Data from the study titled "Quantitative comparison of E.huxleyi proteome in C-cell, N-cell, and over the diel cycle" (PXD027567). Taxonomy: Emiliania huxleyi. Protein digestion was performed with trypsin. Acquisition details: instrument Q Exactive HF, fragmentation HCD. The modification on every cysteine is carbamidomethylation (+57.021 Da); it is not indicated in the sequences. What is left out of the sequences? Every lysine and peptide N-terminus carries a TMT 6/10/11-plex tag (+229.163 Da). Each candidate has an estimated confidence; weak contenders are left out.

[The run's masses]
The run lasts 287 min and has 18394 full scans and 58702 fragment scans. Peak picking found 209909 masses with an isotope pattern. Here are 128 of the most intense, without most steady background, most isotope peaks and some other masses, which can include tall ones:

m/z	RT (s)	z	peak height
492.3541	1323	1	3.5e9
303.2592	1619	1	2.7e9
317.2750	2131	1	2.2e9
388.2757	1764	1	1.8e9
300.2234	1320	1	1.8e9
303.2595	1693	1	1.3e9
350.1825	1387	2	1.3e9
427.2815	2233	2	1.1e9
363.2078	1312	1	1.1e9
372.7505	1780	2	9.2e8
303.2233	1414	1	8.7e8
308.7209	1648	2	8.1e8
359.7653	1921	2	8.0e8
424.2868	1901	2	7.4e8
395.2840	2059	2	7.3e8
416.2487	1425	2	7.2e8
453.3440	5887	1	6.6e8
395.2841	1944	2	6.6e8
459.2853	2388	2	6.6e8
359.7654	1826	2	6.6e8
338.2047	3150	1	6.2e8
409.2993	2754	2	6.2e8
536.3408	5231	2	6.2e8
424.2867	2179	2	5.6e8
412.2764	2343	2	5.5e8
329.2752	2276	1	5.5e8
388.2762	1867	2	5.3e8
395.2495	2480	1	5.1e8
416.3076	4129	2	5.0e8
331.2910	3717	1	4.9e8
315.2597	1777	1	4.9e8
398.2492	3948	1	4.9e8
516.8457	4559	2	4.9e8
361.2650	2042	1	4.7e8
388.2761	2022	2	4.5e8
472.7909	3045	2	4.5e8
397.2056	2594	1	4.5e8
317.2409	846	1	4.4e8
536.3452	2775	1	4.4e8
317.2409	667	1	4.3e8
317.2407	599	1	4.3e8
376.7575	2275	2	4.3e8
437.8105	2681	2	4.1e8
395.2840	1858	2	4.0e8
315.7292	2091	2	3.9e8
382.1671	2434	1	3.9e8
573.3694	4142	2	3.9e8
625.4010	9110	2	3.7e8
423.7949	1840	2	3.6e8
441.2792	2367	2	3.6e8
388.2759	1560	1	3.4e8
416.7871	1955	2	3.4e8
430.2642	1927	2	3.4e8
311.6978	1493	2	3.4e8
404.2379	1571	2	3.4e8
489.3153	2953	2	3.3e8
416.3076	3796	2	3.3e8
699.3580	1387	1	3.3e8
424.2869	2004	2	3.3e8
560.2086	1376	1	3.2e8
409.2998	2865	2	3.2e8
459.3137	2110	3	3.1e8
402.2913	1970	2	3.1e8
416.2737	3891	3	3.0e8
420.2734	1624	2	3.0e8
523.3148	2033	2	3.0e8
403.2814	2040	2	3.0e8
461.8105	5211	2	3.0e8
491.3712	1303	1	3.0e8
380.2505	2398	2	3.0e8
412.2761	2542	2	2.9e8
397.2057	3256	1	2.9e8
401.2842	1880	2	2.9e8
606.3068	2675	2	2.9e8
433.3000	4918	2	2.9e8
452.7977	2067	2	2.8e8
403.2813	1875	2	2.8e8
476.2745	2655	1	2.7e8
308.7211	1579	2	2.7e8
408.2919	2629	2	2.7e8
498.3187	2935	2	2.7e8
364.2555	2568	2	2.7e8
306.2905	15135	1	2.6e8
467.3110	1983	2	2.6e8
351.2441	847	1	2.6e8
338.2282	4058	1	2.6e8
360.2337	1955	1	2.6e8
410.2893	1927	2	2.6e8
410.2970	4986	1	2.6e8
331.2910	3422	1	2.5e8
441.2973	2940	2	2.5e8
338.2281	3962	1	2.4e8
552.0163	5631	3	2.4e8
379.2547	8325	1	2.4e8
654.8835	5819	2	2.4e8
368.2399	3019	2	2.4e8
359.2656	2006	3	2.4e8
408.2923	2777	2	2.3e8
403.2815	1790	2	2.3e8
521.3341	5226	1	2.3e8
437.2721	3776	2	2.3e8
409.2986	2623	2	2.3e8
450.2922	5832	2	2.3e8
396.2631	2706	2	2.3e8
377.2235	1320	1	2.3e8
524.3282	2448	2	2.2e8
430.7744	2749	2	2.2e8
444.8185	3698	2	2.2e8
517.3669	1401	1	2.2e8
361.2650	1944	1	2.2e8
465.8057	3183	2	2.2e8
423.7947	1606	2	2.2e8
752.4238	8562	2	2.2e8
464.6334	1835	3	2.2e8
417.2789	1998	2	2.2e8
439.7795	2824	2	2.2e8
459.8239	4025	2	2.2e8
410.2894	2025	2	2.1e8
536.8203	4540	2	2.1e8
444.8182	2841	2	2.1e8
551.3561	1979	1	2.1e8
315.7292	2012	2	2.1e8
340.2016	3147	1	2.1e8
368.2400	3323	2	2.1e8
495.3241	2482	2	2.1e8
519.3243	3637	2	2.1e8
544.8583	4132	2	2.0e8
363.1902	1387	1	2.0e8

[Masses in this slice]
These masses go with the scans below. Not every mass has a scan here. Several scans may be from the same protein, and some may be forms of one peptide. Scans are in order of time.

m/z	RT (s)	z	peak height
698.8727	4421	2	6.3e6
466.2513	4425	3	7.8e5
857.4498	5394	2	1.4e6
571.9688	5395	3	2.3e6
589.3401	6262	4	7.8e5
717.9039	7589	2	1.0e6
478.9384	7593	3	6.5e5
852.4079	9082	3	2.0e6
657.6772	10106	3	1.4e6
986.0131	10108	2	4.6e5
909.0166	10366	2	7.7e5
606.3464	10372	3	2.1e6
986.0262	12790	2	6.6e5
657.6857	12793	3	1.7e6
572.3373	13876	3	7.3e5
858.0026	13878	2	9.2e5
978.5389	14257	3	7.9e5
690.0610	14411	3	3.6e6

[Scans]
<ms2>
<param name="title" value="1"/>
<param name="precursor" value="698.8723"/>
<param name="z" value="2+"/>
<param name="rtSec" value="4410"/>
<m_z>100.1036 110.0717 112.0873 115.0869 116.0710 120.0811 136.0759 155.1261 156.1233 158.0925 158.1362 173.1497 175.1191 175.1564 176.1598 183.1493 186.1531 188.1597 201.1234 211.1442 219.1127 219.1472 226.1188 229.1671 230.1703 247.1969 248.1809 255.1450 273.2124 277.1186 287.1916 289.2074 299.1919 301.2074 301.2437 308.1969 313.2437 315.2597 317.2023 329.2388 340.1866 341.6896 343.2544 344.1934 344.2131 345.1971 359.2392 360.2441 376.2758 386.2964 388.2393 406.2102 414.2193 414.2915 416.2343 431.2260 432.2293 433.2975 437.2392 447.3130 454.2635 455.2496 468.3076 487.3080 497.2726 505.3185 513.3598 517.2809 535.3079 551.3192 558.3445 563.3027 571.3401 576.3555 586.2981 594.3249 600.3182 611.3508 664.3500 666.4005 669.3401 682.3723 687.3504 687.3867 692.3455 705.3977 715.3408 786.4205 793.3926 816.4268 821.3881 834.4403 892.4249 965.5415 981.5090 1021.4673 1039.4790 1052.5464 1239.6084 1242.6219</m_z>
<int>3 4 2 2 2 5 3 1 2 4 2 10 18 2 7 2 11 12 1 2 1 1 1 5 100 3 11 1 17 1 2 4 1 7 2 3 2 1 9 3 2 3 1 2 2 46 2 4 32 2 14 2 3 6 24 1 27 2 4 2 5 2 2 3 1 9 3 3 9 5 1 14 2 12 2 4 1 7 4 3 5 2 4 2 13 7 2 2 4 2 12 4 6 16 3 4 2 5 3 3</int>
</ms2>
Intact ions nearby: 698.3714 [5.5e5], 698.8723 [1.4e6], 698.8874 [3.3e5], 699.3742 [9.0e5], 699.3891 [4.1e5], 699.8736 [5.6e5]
Interpretation: DAFEEAEK [0.99]
Protein: Cell division cycle protein 48 (EMIHUDRAFT_421356, R1F027)
Identified fragments: 376.2758 (y1) | 505.3185 (y2) | 576.3555 (y3) | 705.3977 (y4) | 834.4403 (y5) | 981.5090 (y6) | 1052.5464 (y7) | 345.1971 (b1) | 416.2343 (b2) | 563.3027 (b3) | 692.3455 (b4) | 821.3881 (b5) | 892.4249 (b6) | 1021.4673 (b7) | 487.3080 (y2-H2O) | 558.3445 (y3-H2O) | 687.3867 (y4-H2O) | 344.1934 (y4-H2O^2+) | 816.4268 (y5-H2O) | 317.2023 (a1) | 388.2393 (a2) | 535.3079 (a3) | 664.3500 (a4) | 793.3926 (a5) | 120.0811 (imm F) | 230.1703 (intact tag)

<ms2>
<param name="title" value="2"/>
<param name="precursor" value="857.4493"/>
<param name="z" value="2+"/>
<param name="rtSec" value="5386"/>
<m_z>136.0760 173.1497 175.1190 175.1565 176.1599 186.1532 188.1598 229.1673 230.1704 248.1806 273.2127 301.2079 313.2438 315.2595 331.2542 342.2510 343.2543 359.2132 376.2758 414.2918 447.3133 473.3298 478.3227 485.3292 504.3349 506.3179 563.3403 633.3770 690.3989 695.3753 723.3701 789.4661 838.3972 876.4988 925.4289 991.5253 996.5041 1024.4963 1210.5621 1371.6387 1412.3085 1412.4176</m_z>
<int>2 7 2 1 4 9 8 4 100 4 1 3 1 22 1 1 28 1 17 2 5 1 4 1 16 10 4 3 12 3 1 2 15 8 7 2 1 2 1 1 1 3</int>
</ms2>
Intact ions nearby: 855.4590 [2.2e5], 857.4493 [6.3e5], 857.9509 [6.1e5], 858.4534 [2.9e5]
Interpretation: LYGCDSVGEGAK [0.99]
Protein: Cell division cycle protein 48 (EMIHUDRAFT_421356, R1F027)
Identified fragments: 376.2758 (y1) | 447.3133 (y2) | 504.3349 (y3) | 633.3770 (y4) | 690.3989 (y5) | 789.4661 (y6) | 876.4988 (y7) | 991.5253 (y8) | 1371.6387 (y11) | 343.2543 (b1) | 506.3179 (b2) | 563.3403 (b3) | 723.3701 (b4) | 838.3972 (b5) | 925.4289 (b6) | 1024.4963 (b7) | 1210.5621 (b9) | 315.2595 (a1) | 478.3227 (a2) | 695.3753 (a4) | 996.5041 (a7) | 136.0760 (imm Y) | 230.1704 (intact tag)

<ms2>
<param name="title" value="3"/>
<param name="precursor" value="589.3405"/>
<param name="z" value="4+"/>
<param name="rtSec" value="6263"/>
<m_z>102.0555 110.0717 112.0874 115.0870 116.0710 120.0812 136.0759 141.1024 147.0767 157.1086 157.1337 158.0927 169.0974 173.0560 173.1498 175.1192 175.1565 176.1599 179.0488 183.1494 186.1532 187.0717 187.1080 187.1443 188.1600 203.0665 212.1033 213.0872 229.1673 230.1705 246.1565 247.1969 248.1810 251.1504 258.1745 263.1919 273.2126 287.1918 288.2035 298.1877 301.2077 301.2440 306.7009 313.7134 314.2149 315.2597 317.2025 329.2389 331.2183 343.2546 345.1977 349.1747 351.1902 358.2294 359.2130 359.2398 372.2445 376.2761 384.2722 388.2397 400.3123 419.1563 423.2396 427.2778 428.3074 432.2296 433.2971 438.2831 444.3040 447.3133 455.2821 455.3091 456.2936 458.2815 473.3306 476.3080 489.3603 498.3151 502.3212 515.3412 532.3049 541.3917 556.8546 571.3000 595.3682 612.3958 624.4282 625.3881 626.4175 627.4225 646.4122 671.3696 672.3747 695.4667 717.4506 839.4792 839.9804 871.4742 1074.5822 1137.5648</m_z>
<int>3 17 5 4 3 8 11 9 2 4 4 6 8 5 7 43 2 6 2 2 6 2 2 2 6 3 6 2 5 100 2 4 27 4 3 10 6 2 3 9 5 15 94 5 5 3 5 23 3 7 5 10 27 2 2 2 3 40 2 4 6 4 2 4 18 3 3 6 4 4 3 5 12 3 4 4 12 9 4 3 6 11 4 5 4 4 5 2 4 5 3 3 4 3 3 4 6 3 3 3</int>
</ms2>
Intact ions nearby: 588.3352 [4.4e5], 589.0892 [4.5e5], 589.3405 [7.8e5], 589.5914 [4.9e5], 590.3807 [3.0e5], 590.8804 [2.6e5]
Interpretation: VVLM(+15.99)AATNRPNTIDPALRR picked at isotope +1 [0.95]
Protein: Cell division cycle protein 48 (EMIHUDRAFT_421356, R1F027)
Identified fragments: 175.1192 (y1) | 331.2183 (y2) | 444.3040 (y3) | 515.3412 (y4) | 258.1745 (y4^2+) | 612.3958 (y5) | 306.7009 (y5^2+) | 329.2389 (b1) | 428.3074 (b2) | 541.3917 (b3) | 871.4742 (b14^2+) | 157.1086 (y1-H2O) | 158.0927 (y1-NH3) | 427.2778 (y3-NH3) | 498.3151 (y4-NH3) | 595.3682 (y5-NH3) | 298.1877 (y5-NH3^2+) | 624.4282 (b4-CH4SO) | 695.4667 (b5-CH4SO) | 301.2440 (a1) | 400.3123 (a2) | 438.2831 (PALR internal) | 112.0874 (imm R-NH3) | 230.1705 (intact tag)

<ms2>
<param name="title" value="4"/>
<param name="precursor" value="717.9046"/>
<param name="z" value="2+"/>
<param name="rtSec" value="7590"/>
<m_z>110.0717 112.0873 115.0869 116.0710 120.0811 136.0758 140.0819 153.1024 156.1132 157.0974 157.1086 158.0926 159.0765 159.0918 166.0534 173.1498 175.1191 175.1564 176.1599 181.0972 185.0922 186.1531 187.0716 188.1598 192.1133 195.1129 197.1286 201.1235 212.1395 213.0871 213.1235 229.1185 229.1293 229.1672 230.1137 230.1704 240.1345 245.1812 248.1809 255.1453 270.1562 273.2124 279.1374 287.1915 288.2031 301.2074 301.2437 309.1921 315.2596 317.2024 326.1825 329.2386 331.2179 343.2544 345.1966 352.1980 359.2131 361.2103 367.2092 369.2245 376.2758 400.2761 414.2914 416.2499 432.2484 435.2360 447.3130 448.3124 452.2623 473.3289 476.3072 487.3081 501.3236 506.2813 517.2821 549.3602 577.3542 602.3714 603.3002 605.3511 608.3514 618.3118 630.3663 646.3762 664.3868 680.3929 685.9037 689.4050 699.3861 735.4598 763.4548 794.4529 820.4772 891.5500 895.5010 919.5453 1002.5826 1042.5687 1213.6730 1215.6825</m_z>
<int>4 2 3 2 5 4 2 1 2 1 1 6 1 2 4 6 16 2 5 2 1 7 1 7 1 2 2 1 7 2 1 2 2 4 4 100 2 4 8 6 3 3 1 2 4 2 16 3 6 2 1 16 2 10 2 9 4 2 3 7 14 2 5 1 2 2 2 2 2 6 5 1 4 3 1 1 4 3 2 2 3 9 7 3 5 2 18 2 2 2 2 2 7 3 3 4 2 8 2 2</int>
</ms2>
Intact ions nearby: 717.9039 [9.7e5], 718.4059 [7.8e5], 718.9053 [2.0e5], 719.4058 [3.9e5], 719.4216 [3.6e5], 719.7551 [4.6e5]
Interpretation: VFTSVGVM(+15.99)PPR [0.99]
Protein: Cell division cycle protein 48 (EMIHUDRAFT_421356, R1F027)
Identified fragments: 175.1191 (y1) | 369.2245 (y3) | 329.2386 (b1) | 476.3072 (b2) | 577.3542 (b3) | 664.3868 (b4) | 763.4548 (b5) | 820.4772 (b6) | 919.5453 (b7) | 157.1086 (y1-H2O) | 158.0926 (y1-NH3) | 255.1453 (y2-NH3) | 352.1980 (y3-NH3) | 452.2623 (y4-CH4SO) | 608.3514 (y6-CH4SO) | 794.4529 (y8-CH4SO) | 895.5010 (y9-CH4SO) | 1042.5687 (y10-CH4SO) | 646.3762 (b4-H2O) | 1002.5826 (b8-CH4SO) | 301.2437 (a1) | 448.3124 (a2) | 549.3602 (a3) | 735.4598 (a5) | 891.5500 (a7) | 685.9037 (precursor-CH4SO^2+) | 112.0873 (imm R-NH3) | 120.0811 (imm F) | 230.1704 (intact tag)

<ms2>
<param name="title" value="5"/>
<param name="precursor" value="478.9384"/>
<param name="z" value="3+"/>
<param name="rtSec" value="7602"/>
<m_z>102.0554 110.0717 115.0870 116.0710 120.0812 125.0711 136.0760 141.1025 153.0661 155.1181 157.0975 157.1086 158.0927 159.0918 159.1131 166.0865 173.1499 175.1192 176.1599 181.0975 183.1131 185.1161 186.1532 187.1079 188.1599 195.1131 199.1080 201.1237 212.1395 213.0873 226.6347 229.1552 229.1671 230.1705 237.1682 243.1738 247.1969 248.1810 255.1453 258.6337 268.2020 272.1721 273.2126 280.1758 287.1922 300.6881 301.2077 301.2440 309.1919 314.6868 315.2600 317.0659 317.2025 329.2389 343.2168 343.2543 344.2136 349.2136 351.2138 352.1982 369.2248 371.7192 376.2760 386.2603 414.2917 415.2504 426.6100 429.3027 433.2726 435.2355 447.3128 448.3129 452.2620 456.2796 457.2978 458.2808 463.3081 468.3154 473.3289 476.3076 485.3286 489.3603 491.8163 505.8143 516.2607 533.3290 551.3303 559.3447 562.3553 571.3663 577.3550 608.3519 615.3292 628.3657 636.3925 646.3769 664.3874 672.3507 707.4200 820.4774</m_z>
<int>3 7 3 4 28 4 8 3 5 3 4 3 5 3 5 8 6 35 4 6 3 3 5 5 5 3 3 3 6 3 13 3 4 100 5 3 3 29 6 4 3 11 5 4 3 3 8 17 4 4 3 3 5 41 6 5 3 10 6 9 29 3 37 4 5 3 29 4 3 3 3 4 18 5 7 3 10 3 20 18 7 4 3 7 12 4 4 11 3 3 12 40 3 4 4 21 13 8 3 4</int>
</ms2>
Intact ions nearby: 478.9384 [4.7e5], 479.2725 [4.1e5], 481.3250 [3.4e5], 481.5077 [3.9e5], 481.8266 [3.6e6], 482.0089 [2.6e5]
The same neutral mass as scan 4, at another charge and at about the same time. The peaks in common include that scan's b1, b2, b3, b4, b6, y1 and y3.
Interpretation: VFTSVGVM(+15.99)PPR [0.99]
Protein: Cell division cycle protein 48 (EMIHUDRAFT_421356, R1F027)
Identified fragments: 175.1192 (y1) | 272.1721 (y2) | 369.2248 (y3) | 185.1161 (y3^2+) | 516.2607 (y4) | 258.6337 (y4^2+) | 615.3292 (y5) | 672.3507 (y6) | 329.2389 (b1) | 476.3076 (b2) | 577.3550 (b3) | 664.3874 (b4) | 820.4774 (b6) | 157.1086 (y1-H2O) | 158.0927 (y1-NH3) | 255.1453 (y2-NH3) | 351.2138 (y3-H2O) | 352.1982 (y3-NH3) | 452.2620 (y4-CH4SO) | 226.6347 (y4-CH4SO^2+) | 551.3303 (y5-CH4SO) | 608.3519 (y6-CH4SO) | 707.4200 (y7-CH4SO) | 559.3447 (b3-H2O) | 646.3769 (b4-H2O) | 301.2440 (a1) | 448.3129 (a2) | 636.3925 (a4) | 120.0812 (imm F) | 230.1705 (intact tag)

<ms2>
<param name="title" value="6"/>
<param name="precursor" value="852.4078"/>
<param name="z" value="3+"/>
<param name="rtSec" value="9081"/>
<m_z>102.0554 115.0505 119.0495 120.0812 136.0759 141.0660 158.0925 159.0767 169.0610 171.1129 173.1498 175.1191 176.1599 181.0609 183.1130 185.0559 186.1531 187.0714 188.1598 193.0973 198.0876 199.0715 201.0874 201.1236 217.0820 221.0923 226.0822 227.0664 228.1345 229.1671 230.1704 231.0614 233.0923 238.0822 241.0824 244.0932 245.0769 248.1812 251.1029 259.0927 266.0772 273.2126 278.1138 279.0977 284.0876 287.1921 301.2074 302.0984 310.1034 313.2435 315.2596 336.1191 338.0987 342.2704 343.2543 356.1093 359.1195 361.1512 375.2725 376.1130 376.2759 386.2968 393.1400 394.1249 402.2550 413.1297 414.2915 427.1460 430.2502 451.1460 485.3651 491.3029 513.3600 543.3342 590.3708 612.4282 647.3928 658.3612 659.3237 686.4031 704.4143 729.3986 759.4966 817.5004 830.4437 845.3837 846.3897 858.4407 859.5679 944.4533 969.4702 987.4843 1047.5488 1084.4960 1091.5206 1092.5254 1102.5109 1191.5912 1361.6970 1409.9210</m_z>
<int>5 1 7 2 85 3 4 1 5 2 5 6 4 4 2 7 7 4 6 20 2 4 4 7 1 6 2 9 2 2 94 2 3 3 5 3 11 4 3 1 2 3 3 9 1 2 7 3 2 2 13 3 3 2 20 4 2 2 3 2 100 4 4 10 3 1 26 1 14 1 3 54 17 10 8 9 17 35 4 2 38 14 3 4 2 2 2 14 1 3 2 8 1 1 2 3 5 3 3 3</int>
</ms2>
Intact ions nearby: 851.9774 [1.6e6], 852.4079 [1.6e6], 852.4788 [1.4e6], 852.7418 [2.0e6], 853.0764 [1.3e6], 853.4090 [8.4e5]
Interpretation: AELDAEEDEGGYDDIGGVDK [0.99]
Protein: Cell division cycle protein 48 (EMIHUDRAFT_421356, R1F027)
Identified fragments: 376.2759 (y1) | 491.3029 (y2) | 590.3708 (y3) | 647.3928 (y4) | 704.4143 (y5) | 817.5004 (y6) | 1047.5488 (y8) | 301.2074 (b1) | 430.2502 (b2) | 543.3342 (b3) | 658.3612 (b4) | 729.3986 (b5) | 858.4407 (b6) | 987.4843 (b7) | 1102.5109 (b8) | 686.4031 (y5-H2O) | 969.4702 (b7-H2O) | 1084.4960 (b8-H2O) | 273.2126 (a1) | 402.2550 (a2) | 830.4437 (a6) | 115.0505 (GG internal) | 159.0767 (DA-CO internal) | 171.1129 (IG internal) | 187.0714 (DA internal) | 193.0973 (GY-CO internal) | 201.0874 (AE internal) | 217.0820 (ED-CO internal) | 221.0923 (GY internal) | 226.0822 (EGG-H2O internal) | 227.0664 (ED-H2O internal) | 228.1345 (IGG internal) | 231.0614 (DD internal) | 241.0824 (EE-H2O internal) | 244.0932 (EGG internal) | 245.0769 (ED internal) | 251.1029 (YD-CO internal) | 259.0927 (EE internal) | 278.1138 (GGY internal) | 279.0977 (YD internal) | 284.0876 (DEG-H2O internal) | 302.0984 (DEG internal) | 336.1191 (GYD internal) | 359.1195 (DEGG internal) | 393.1400 (GGYD internal) | 394.1249 (YDD internal) | 451.1460 (GYDD internal) | 102.0554 (imm E) | 136.0759 (imm Y) | 230.1704 (intact tag)

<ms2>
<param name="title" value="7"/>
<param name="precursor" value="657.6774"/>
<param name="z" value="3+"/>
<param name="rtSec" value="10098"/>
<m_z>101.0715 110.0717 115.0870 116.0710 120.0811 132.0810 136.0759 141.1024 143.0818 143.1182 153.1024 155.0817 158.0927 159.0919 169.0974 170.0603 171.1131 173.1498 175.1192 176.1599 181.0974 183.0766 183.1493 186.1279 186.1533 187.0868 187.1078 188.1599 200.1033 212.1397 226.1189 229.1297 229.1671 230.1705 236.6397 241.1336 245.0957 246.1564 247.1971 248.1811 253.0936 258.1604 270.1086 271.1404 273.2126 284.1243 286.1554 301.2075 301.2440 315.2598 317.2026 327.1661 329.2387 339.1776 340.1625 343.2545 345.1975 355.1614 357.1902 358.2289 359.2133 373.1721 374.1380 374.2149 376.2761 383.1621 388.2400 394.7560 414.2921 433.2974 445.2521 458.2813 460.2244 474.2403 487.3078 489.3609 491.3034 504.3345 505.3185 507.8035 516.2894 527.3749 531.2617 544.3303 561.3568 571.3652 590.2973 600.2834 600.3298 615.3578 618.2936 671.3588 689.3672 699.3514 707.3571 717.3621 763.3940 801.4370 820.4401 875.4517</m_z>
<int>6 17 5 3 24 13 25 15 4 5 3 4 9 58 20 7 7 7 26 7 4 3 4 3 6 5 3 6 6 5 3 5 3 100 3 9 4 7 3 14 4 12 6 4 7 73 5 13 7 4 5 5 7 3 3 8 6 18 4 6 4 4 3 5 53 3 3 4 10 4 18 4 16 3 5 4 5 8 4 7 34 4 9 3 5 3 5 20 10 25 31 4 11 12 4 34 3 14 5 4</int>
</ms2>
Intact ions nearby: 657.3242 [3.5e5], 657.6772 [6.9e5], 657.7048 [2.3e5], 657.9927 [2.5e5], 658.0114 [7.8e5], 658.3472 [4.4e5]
Interpretation: DDASVPADAVWVAAQAR [0.99]
Protein: Cell division cycle protein 48 (EMIHUDRAFT_421356, R1F027)
Identified fragments: 175.1192 (y1) | 246.1564 (y2) | 374.2149 (y3) | 445.2521 (y4) | 516.2894 (y5) | 615.3578 (y6) | 801.4370 (y7) | 345.1975 (b1) | 460.2244 (b2) | 531.2617 (b3) | 618.2936 (b4) | 717.3621 (b5) | 158.0927 (y1-NH3) | 229.1297 (y2-NH3) | 357.1902 (y3-NH3) | 600.2834 (b4-H2O) | 699.3514 (b5-H2O) | 317.2026 (a1) | 590.2973 (a4) | 689.3672 (a5) | 271.1404 (AAQ internal) | 284.1243 (PAD internal) | 355.1614 (PADA internal) | 373.1721 (DASV internal) | 101.0715 (imm Q) | 159.0919 (imm W) | 230.1705 (intact tag)

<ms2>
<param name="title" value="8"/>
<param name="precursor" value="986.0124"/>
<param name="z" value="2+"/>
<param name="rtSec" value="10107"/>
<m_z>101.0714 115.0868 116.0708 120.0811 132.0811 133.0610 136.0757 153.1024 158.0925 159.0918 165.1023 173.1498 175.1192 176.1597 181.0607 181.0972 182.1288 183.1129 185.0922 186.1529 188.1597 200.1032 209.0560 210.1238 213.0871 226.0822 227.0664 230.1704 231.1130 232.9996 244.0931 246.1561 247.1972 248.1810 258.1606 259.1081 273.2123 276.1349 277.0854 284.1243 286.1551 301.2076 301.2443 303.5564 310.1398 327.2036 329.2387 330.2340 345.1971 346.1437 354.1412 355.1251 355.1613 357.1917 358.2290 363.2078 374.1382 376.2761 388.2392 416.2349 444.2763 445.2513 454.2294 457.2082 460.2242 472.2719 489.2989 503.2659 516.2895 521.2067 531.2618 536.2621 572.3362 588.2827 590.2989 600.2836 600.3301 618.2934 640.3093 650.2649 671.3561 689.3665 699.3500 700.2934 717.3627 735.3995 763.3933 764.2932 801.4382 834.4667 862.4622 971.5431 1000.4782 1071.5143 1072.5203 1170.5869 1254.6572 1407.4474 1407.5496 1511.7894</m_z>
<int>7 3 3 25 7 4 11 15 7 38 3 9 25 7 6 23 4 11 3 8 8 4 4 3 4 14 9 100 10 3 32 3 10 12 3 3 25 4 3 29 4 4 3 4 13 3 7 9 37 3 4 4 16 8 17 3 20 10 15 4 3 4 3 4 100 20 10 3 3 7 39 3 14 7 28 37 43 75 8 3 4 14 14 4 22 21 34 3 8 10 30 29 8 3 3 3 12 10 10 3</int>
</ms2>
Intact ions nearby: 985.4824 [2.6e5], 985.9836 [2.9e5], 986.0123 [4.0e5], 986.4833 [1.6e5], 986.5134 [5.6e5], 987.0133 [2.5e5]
Same neutral mass as scan 7, at another charge and at about the same time. The peaks in common include scan 7's b3, b4, b5, y1, y2, y4, y5 and y7.
Interpretation: DDASVPADAVWVAAQAR [0.99]
Protein: Cell division cycle protein 48 (EMIHUDRAFT_421356, R1F027)
Identified fragments: 175.1192 (y1) | 246.1561 (y2) | 445.2513 (y4) | 516.2895 (y5) | 801.4382 (y7) | 971.5431 (y9) | 1254.6572 (y12) | 1511.7894 (y15) | 345.1971 (b1) | 460.2242 (b2) | 531.2618 (b3) | 618.2934 (b4) | 717.3627 (b5) | 1000.4782 (b8) | 1071.5143 (b9) | 1170.5869 (b10) | 158.0925 (y1-NH3) | 357.1917 (y3-NH3) | 600.2836 (b4-H2O) | 699.3500 (b5-H2O) | 503.2659 (a3) | 590.2989 (a4) | 689.3665 (a5) | 284.1243 (PAD internal) | 355.1613 (PADA internal) | 454.2294 (PADAV internal) | 640.3093 (PADAVW internal) | 101.0714 (imm Q) | 159.0918 (imm W) | 230.1704 (intact tag) | 1072.5203 (b9 13C)

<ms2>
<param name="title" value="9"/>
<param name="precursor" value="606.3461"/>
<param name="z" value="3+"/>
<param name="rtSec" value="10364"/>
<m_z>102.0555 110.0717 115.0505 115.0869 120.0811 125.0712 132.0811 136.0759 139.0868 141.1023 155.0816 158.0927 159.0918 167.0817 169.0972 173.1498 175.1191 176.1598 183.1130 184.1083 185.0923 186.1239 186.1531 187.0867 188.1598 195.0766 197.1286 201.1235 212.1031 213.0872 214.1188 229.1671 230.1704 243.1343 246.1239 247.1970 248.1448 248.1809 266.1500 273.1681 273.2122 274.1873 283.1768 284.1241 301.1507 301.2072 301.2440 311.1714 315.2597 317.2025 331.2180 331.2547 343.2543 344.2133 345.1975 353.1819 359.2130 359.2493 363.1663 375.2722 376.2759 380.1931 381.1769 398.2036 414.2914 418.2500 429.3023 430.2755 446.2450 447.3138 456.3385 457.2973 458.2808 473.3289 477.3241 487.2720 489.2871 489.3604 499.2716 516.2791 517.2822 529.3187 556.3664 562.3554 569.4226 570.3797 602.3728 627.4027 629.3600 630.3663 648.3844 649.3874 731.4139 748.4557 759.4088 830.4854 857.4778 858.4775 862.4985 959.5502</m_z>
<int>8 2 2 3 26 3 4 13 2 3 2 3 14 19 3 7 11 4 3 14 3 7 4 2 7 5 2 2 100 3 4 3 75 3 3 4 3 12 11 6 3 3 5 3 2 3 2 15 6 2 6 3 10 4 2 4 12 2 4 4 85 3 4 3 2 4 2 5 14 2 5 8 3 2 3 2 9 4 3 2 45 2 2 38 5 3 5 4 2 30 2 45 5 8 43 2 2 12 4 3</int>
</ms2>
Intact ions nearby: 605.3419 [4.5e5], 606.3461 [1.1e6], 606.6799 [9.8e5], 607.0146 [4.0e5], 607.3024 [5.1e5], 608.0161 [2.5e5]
Interpretation: ESAIEVPNVSWK [0.99]
Protein: Cell division cycle protein 48 (EMIHUDRAFT_421356, R1F027)
Identified fragments: 376.2759 (y1) | 562.3554 (y2) | 649.3874 (y3) | 748.4557 (y4) | 862.4985 (y5) | 959.5502 (y6) | 359.2130 (b1) | 446.2450 (b2) | 517.2822 (b3) | 630.3663 (b4) | 759.4088 (b5) | 858.4775 (b6) | 359.2493 (y1-NH3) | 273.1681 (y2-NH3^2+) | 499.2716 (b3-H2O) | 331.2180 (a1) | 418.2500 (a2) | 489.2871 (a3) | 602.3728 (a4) | 731.4139 (a5) | 830.4854 (a6) | 184.1083 (PN-CO internal) | 186.1239 (NV-CO internal) | 197.1286 (VP internal) | 212.1031 (PN internal) | 214.1188 (NV internal) | 243.1343 (IE internal) | 301.1507 (NVS internal) | 311.1714 (VPN internal) | 398.2036 (PNVS internal) | 102.0555 (imm E) | 159.0918 (imm W) | 230.1704 (intact tag)

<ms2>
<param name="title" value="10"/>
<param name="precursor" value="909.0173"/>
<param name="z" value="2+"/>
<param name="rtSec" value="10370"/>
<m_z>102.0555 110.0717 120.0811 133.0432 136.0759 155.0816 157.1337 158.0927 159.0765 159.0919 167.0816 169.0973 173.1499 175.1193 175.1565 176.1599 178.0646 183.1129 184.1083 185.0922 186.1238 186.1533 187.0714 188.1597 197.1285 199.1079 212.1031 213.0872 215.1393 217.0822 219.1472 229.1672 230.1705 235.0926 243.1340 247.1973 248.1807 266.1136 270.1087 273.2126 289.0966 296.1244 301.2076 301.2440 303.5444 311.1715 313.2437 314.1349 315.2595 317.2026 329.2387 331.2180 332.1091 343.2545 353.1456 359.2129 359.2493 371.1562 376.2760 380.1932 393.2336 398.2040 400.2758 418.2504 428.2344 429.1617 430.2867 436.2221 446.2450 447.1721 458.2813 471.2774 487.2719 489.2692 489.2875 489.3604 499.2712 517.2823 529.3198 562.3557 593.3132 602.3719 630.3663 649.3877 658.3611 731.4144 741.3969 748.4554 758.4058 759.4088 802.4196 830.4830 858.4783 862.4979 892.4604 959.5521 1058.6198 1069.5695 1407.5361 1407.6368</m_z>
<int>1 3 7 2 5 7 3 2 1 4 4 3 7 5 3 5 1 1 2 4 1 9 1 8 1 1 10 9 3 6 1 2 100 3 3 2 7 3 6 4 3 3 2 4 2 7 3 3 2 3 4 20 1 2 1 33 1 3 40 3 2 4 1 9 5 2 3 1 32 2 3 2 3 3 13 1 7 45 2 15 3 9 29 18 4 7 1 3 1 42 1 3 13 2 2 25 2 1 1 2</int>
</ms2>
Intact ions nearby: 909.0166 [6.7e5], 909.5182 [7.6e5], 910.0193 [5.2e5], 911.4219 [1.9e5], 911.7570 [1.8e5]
Same neutral mass as scan 9, at another charge and at about the same time. Shared peaks include scan 9's b5, b6, y1, y2, y3, y4, y5 and y6.
Interpretation: ESAIEVPNVSWK [0.99]
Protein: Cell division cycle protein 48 (EMIHUDRAFT_421356, R1F027)
Identified fragments: 376.2760 (y1) | 562.3557 (y2) | 649.3877 (y3) | 748.4554 (y4) | 862.4979 (y5) | 959.5521 (y6) | 1058.6198 (y7) | 359.2129 (b1) | 446.2450 (b2) | 517.2823 (b3) | 630.3663 (b4) | 759.4088 (b5) | 858.4783 (b6) | 1069.5695 (b8) | 359.2493 (y1-NH3) | 471.2774 (y6-H2O^2+) | 428.2344 (b2-H2O) | 499.2712 (b3-H2O) | 741.3969 (b5-H2O) | 331.2180 (a1) | 418.2504 (a2) | 489.2875 (a3) | 602.3719 (a4) | 731.4144 (a5) | 830.4830 (a6) | 159.0765 (SA internal) | 184.1083 (PN-CO internal) | 197.1285 (VP internal) | 212.1031 (PN internal) | 215.1393 (IE-CO internal) | 243.1340 (IE internal) | 311.1715 (VPN internal) | 398.2040 (PNVS internal) | 102.0555 (imm E) | 159.0919 (imm W) | 230.1705 (intact tag)

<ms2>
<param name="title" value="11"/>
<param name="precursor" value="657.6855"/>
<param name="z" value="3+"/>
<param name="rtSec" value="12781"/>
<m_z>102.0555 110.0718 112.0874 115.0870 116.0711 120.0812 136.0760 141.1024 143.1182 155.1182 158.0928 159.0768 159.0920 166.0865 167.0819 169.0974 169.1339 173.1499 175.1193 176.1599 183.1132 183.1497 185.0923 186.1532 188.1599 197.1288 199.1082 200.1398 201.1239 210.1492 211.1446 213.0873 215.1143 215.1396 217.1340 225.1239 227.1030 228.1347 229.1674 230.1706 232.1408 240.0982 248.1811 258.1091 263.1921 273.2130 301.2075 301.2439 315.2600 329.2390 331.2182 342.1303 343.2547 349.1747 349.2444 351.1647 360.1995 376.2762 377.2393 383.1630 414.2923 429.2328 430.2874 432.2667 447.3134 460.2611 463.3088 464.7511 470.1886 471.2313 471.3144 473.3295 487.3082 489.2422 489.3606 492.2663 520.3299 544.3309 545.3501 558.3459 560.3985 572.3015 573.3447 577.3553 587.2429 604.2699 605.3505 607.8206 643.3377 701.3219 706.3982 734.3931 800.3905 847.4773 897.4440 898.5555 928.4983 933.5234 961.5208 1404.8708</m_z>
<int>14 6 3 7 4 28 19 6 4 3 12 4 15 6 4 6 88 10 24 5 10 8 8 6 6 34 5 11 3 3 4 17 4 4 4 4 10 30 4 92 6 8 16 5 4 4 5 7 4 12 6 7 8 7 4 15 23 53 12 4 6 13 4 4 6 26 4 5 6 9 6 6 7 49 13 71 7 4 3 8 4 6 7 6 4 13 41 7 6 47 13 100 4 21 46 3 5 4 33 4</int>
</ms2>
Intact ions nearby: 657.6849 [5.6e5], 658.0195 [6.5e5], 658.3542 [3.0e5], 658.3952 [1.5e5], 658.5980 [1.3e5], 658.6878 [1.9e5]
Interpretation: FDLEINIPVPDEQGR [0.99]
Protein: Cell division cycle protein 48 (EMIHUDRAFT_421356, R1F027)
Identified fragments: 175.1193 (y1) | 232.1408 (y2) | 360.1995 (y3) | 489.2422 (y4) | 604.2699 (y5) | 701.3219 (y6) | 351.1647 (y6^2+) | 800.3905 (y7) | 897.4440 (y8) | 377.2393 (b1) | 492.2663 (b2) | 605.3505 (b3) | 734.3931 (b4) | 847.4773 (b5) | 961.5208 (b6) | 158.0928 (y1-NH3) | 215.1143 (y2-NH3) | 471.2313 (y4-H2O) | 587.2429 (y5-NH3) | 349.2444 (a1) | 577.3553 (a3) | 706.3982 (a4) | 933.5234 (a6) | 169.1339 (PV-CO internal) | 183.1497 (IP-CO internal) | 185.0923 (PD-CO internal) | 197.1288 (PV internal) | 200.1398 (IN-CO internal) | 211.1446 (IP internal) | 213.0873 (PD internal) | 228.1347 (IN internal) | 240.0982 (EQ-H2O internal) | 258.1091 (EQ internal) | 342.1303 (PDE internal) | 470.1886 (PDEQ internal) | 102.0555 (imm E) | 112.0874 (imm R-NH3) | 120.0812 (imm F) | 230.1706 (intact tag)

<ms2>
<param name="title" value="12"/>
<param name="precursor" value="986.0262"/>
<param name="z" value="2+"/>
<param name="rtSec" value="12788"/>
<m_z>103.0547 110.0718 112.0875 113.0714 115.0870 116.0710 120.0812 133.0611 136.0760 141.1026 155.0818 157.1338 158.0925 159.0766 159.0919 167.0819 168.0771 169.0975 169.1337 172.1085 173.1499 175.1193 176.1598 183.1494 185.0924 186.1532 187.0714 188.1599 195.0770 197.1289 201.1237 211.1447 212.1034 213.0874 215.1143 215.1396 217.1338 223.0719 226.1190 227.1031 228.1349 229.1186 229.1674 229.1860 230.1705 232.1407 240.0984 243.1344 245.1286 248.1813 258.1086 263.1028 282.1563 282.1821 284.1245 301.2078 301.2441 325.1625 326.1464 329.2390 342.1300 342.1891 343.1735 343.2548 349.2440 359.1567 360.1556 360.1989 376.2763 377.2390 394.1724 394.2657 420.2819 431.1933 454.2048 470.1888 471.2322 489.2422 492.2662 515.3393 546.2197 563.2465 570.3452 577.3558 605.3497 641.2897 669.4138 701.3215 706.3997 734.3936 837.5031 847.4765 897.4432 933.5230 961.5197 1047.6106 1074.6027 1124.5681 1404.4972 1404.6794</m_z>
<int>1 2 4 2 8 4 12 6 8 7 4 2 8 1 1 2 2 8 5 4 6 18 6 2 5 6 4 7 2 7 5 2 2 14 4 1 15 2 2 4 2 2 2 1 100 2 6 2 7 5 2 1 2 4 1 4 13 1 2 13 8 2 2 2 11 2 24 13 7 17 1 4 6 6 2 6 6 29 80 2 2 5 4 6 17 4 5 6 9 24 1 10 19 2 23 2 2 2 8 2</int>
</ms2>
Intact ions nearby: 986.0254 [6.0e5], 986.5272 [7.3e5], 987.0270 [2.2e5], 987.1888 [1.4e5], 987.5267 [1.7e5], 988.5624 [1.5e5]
The same neutral mass as scan 11, at another charge and at about the same time. Recurring here: that scan's b5, b6, y1, y2, y3, y4, y6 and y8.
Interpretation: FDLEINIPVPDEQGR [0.99]
Protein: Cell division cycle protein 48 (EMIHUDRAFT_421356, R1F027)
Identified fragments: 175.1193 (y1) | 232.1407 (y2) | 360.1989 (y3) | 489.2422 (y4) | 701.3215 (y6) | 897.4432 (y8) | 1124.5681 (y10) | 377.2390 (b1) | 492.2662 (b2) | 605.3497 (b3) | 734.3936 (b4) | 847.4765 (b5) | 961.5197 (b6) | 1074.6027 (b7) | 158.0925 (y1-NH3) | 215.1143 (y2-NH3) | 342.1891 (y3-H2O) | 343.1735 (y3-NH3) | 471.2322 (y4-H2O) | 349.2440 (a1) | 577.3558 (a3) | 706.3997 (a4) | 933.5230 (a6) | 169.1337 (PV-CO internal) | 183.1494 (IP-CO internal) | 185.0924 (PD-CO internal) | 197.1289 (PV internal) | 201.1237 (DL-CO internal) | 211.1447 (IP internal) | 213.0874 (PD internal) | 215.1396 (LE-CO internal) | 228.1349 (IN internal) | 229.1186 (DL internal) | 240.0984 (EQ-H2O internal) | 243.1344 (LE internal) | 258.1086 (EQ internal) | 342.1300 (PDE internal) | 470.1888 (PDEQ internal) | 112.0875 (imm R-NH3) | 120.0812 (imm F) | 230.1705 (intact tag)

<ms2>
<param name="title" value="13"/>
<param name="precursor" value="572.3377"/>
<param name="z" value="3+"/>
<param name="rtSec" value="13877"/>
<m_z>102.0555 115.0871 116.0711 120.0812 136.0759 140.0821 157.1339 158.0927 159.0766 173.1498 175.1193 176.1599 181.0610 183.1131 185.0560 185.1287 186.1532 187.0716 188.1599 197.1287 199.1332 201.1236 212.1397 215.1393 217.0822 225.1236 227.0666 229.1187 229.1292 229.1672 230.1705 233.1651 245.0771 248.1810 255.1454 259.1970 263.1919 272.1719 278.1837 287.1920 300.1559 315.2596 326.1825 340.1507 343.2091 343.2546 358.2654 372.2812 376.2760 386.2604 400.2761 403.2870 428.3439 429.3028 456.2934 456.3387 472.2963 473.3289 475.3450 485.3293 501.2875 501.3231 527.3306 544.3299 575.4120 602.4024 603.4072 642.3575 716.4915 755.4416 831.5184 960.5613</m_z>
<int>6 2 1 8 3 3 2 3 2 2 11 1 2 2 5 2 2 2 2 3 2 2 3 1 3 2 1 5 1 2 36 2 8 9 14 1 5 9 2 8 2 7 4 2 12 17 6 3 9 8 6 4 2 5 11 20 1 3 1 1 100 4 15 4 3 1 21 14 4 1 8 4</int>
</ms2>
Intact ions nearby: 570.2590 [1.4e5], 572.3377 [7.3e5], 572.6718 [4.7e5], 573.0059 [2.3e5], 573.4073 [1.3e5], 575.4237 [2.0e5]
Interpretation: IIFIDEIDAIAPR [0.99]
Protein: Cell division cycle protein 48 (EMIHUDRAFT_421356, R1F027)
Identified fragments: 175.1193 (y1) | 272.1719 (y2) | 343.2091 (y3) | 456.2934 (y4) | 527.3306 (y5) | 642.3575 (y6) | 755.4416 (y7) | 343.2546 (b1) | 456.3387 (b2) | 603.4072 (b3) | 716.4915 (b4) | 831.5184 (b5) | 960.5613 (b6) | 158.0927 (y1-NH3) | 255.1454 (y2-NH3) | 326.1825 (y3-NH3) | 315.2596 (a1) | 428.3439 (a2) | 575.4120 (a3) | 300.1559 (IDA internal) | 102.0555 (imm E) | 120.0812 (imm F) | 230.1705 (intact tag)

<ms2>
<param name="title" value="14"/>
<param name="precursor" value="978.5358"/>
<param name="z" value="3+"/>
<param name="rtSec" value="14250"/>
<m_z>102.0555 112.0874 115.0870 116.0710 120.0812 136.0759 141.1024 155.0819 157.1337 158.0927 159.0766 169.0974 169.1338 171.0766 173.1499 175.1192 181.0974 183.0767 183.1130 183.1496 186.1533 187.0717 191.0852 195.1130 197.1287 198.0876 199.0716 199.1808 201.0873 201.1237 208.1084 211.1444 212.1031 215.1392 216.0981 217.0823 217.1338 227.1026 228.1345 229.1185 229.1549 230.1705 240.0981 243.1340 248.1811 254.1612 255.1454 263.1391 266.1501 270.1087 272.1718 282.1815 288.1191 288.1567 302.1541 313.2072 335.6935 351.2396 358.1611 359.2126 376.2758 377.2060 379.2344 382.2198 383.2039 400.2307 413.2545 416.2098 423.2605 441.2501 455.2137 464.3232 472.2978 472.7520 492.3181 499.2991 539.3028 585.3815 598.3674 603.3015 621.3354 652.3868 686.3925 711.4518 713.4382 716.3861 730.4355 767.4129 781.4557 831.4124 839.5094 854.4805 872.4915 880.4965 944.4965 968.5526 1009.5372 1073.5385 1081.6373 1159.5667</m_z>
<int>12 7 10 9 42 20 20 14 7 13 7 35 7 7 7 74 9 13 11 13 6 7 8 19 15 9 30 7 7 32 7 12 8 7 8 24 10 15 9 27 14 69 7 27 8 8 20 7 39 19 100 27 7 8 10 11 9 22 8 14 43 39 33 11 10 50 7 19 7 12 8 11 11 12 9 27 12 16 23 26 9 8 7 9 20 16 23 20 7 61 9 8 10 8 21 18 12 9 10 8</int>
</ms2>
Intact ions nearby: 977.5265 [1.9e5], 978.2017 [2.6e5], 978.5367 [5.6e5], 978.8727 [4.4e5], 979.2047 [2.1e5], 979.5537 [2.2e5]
Interpretation: M(+15.99)PEIDLEADTLPPALLEQLVVQPR picked at isotope +1 [0.99]
Protein: Cell division cycle protein 48 (EMIHUDRAFT_421356, R1F027)
Identified fragments: 175.1192 (y1) | 272.1718 (y2) | 400.2307 (y3) | 499.2991 (y4) | 598.3674 (y5) | 711.4518 (y6) | 839.5094 (y7) | 968.5526 (y8) | 1081.6373 (y9) | 730.4355 (y13^2+) | 377.2060 (b1) | 603.3015 (b3) | 716.3861 (b4) | 831.4124 (b5) | 944.4965 (b6) | 1073.5385 (b7) | 158.0927 (y1-NH3) | 254.1612 (y2-H2O) | 255.1454 (y2-NH3) | 382.2198 (y3-H2O) | 383.2039 (y3-NH3) | 539.3028 (b3-CH4SO) | 652.3868 (b4-CH4SO) | 767.4129 (b5-CH4SO) | 880.4965 (b6-CH4SO) | 1009.5372 (b7-CH4SO) | 266.1501 (PPA internal) | 270.1087 (ADT-H2O internal) | 282.1815 (PAL internal) | 288.1191 (ADT internal) | 358.1611 (EID internal) | 379.2344 (LPPA internal) | 455.2137 (PEID internal) | 492.3181 (PPALL internal) | 102.0555 (imm E) | 112.0874 (imm R-NH3) | 230.1705 (intact tag)

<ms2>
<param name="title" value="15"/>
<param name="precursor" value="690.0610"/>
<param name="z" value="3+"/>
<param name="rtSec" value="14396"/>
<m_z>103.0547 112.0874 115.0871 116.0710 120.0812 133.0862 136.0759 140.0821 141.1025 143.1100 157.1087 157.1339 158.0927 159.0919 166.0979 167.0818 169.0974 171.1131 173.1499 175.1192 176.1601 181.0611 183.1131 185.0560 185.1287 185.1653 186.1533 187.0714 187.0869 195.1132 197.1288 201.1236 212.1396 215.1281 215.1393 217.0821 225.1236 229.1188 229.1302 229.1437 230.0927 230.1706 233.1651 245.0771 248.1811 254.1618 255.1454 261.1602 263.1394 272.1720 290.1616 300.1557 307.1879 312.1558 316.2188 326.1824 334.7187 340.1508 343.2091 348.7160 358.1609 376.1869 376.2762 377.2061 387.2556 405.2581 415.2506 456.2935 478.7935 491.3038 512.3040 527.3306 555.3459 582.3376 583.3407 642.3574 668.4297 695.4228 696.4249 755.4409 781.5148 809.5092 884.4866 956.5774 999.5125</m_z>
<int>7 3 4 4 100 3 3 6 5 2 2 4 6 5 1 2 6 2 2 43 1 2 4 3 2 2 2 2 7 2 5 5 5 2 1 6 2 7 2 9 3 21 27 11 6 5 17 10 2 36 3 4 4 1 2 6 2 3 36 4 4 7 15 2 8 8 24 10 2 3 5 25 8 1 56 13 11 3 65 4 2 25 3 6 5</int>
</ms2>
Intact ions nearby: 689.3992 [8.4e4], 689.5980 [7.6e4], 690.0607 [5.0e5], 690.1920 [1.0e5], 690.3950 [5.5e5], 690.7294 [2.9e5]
Relative to scan 13, the neutral mass is about 353.17 Da heavier. Shared peaks include scan 13's y1, y2, y3, y4, y5, y6 and y7. Moved by the same mass: that scan's b1 to 696.4249 (b5 here), b2 to 809.5092 (b6 here), b3 to 956.5774 (b7 here).
Interpretation: NAPAIIFIDEIDAIAPR [0.99]
Protein: Cell division cycle protein 48 (EMIHUDRAFT_421356, R1F027)
Identified fragments: 175.1192 (y1) | 272.1720 (y2) | 343.2091 (y3) | 456.2935 (y4) | 527.3306 (y5) | 642.3574 (y6) | 755.4409 (y7) | 884.4866 (y8) | 999.5125 (y9) | 415.2506 (b2) | 512.3040 (b3) | 583.3407 (b4) | 696.4249 (b5) | 809.5092 (b6) | 956.5774 (b7) | 157.1087 (y1-H2O) | 158.0927 (y1-NH3) | 254.1618 (y2-H2O) | 255.1454 (y2-NH3) | 326.1824 (y3-NH3) | 316.2188 (a1) | 387.2556 (a2) | 555.3459 (a4) | 668.4297 (a5) | 781.5148 (a6) | 141.1025 (AP-CO internal) | 157.1339 (AI-CO internal) | 169.0974 (AP internal) | 185.1287 (AI internal) | 187.0714 (DA internal) | 201.1236 (ID-CO internal) | 217.0821 (DE-CO internal) | 229.1188 (ID internal) | 233.1651 (IF-CO internal) | 245.0771 (DE internal) | 261.1602 (IF internal) | 300.1557 (IDA internal) | 340.1508 (IDE-H2O internal) | 358.1609 (IDE internal) | 376.1869 (FID internal) | 112.0874 (imm R-NH3) | 120.0812 (imm F) | 230.1706 (intact tag)

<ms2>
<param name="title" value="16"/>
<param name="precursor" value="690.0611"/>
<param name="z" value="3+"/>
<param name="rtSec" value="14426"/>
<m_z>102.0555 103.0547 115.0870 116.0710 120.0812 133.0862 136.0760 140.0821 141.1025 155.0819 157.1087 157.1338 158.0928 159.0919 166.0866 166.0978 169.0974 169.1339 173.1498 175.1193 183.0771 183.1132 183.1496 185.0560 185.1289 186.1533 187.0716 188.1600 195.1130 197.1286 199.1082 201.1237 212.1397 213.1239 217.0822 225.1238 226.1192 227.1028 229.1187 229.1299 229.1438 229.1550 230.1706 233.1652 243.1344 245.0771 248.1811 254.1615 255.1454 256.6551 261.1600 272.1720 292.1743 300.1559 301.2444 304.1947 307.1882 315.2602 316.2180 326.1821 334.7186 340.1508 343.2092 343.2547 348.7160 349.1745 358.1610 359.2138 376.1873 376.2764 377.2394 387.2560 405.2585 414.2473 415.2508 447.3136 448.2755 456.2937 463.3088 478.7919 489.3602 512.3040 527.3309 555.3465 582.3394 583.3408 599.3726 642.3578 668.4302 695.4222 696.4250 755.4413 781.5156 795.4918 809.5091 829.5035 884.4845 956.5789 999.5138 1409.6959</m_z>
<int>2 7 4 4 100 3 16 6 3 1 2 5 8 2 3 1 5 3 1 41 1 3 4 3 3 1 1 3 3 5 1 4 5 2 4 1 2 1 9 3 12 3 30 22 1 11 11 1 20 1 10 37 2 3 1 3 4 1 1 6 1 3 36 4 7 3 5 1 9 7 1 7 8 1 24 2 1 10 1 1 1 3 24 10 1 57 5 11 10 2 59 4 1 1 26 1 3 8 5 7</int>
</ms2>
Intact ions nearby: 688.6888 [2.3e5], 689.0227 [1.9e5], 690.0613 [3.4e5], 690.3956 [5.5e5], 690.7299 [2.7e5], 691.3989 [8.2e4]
The same precursor as scan 15. The peaks in common include scan 15's y2, y3, y4, y5, y6, y7, y8 and y9.
Interpretation: NAPAIIFIDEIDAIAPR [0.99]
Protein: Cell division cycle protein 48 (EMIHUDRAFT_421356, R1F027)
Identified fragments: 175.1193 (y1) | 272.1720 (y2) | 343.2092 (y3) | 456.2937 (y4) | 527.3309 (y5) | 642.3578 (y6) | 755.4413 (y7) | 884.4845 (y8) | 999.5138 (y9) | 415.2508 (b2) | 512.3040 (b3) | 583.3408 (b4) | 696.4250 (b5) | 809.5091 (b6) | 956.5789 (b7) | 157.1087 (y1-H2O) | 158.0928 (y1-NH3) | 254.1615 (y2-H2O) | 255.1454 (y2-NH3) | 326.1821 (y3-NH3) | 316.2180 (a1) | 387.2560 (a2) | 555.3465 (a4) | 668.4302 (a5) | 781.5156 (a6) | 141.1025 (AP-CO internal) | 157.1338 (AI-CO internal) | 169.0974 (AP internal) | 185.1289 (AI internal) | 187.0716 (DA internal) | 201.1237 (ID-CO internal) | 217.0822 (DE-CO internal) | 225.1238 (EI-H2O internal) | 229.1187 (ID internal) | 233.1652 (IF-CO internal) | 243.1344 (EI internal) | 245.0771 (DE internal) | 261.1600 (IF internal) | 300.1559 (IDA internal) | 340.1508 (IDE-H2O internal) | 358.1610 (IDE internal) | 376.1873 (FID internal) | 102.0555 (imm E) | 120.0812 (imm F) | 230.1706 (intact tag)

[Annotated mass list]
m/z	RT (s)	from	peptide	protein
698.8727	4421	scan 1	DAFEEAEK	Cell division cycle protein 48 (R1F027)
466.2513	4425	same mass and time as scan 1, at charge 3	DAFEEAEK	Cell division cycle protein 48 (R1F027)
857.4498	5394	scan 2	LYGCDSVGEGAK	Cell division cycle protein 48 (R1F027)
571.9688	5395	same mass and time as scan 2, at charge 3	LYGCDSVGEGAK	Cell division cycle protein 48 (R1F027)
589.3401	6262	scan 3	VVLM(+15.99)AATNRPNTIDPALRR picked at isotope +1	Cell division cycle protein 48 (R1F027)
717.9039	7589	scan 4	VFTSVGVM(+15.99)PPR	Cell division cycle protein 48 (R1F027)
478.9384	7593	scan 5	VFTSVGVM(+15.99)PPR	Cell division cycle protein 48 (R1F027)
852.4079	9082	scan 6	AELDAEEDEGGYDDIGGVDK	Cell division cycle protein 48 (R1F027)
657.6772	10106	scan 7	DDASVPADAVWVAAQAR	Cell division cycle protein 48 (R1F027)
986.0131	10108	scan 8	DDASVPADAVWVAAQAR	Cell division cycle protein 48 (R1F027)
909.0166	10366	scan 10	ESAIEVPNVSWK	Cell division cycle protein 48 (R1F027)
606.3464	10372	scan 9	ESAIEVPNVSWK	Cell division cycle protein 48 (R1F027)
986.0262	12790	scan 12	FDLEINIPVPDEQGR	Cell division cycle protein 48 (R1F027)
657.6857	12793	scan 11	FDLEINIPVPDEQGR	Cell division cycle protein 48 (R1F027)
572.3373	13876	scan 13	IIFIDEIDAIAPR	Cell division cycle protein 48 (R1F027)
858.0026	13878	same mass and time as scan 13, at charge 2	IIFIDEIDAIAPR	Cell division cycle protein 48 (R1F027)
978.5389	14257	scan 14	M(+15.99)PEIDLEADTLPPALLEQLVVQPR picked at isotope +1	Cell division cycle protein 48 (R1F027)
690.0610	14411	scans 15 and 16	NAPAIIFIDEIDAIAPR	Cell division cycle protein 48 (R1F027)

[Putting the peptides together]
- Scans 1, 2, 3, 4, 5, 6, 7, 8, 9, 10, 11, 12, 13, 14, 15 and 16: 11 peptides of Cell division cycle protein 48 (EMIHUDRAFT_421356, R1F027). These scans cover residues 147-163, 176-187, 273-292, 310-320, 369-393, 422-440, 444-458, 508-531 and 550-561 of its 885 residues.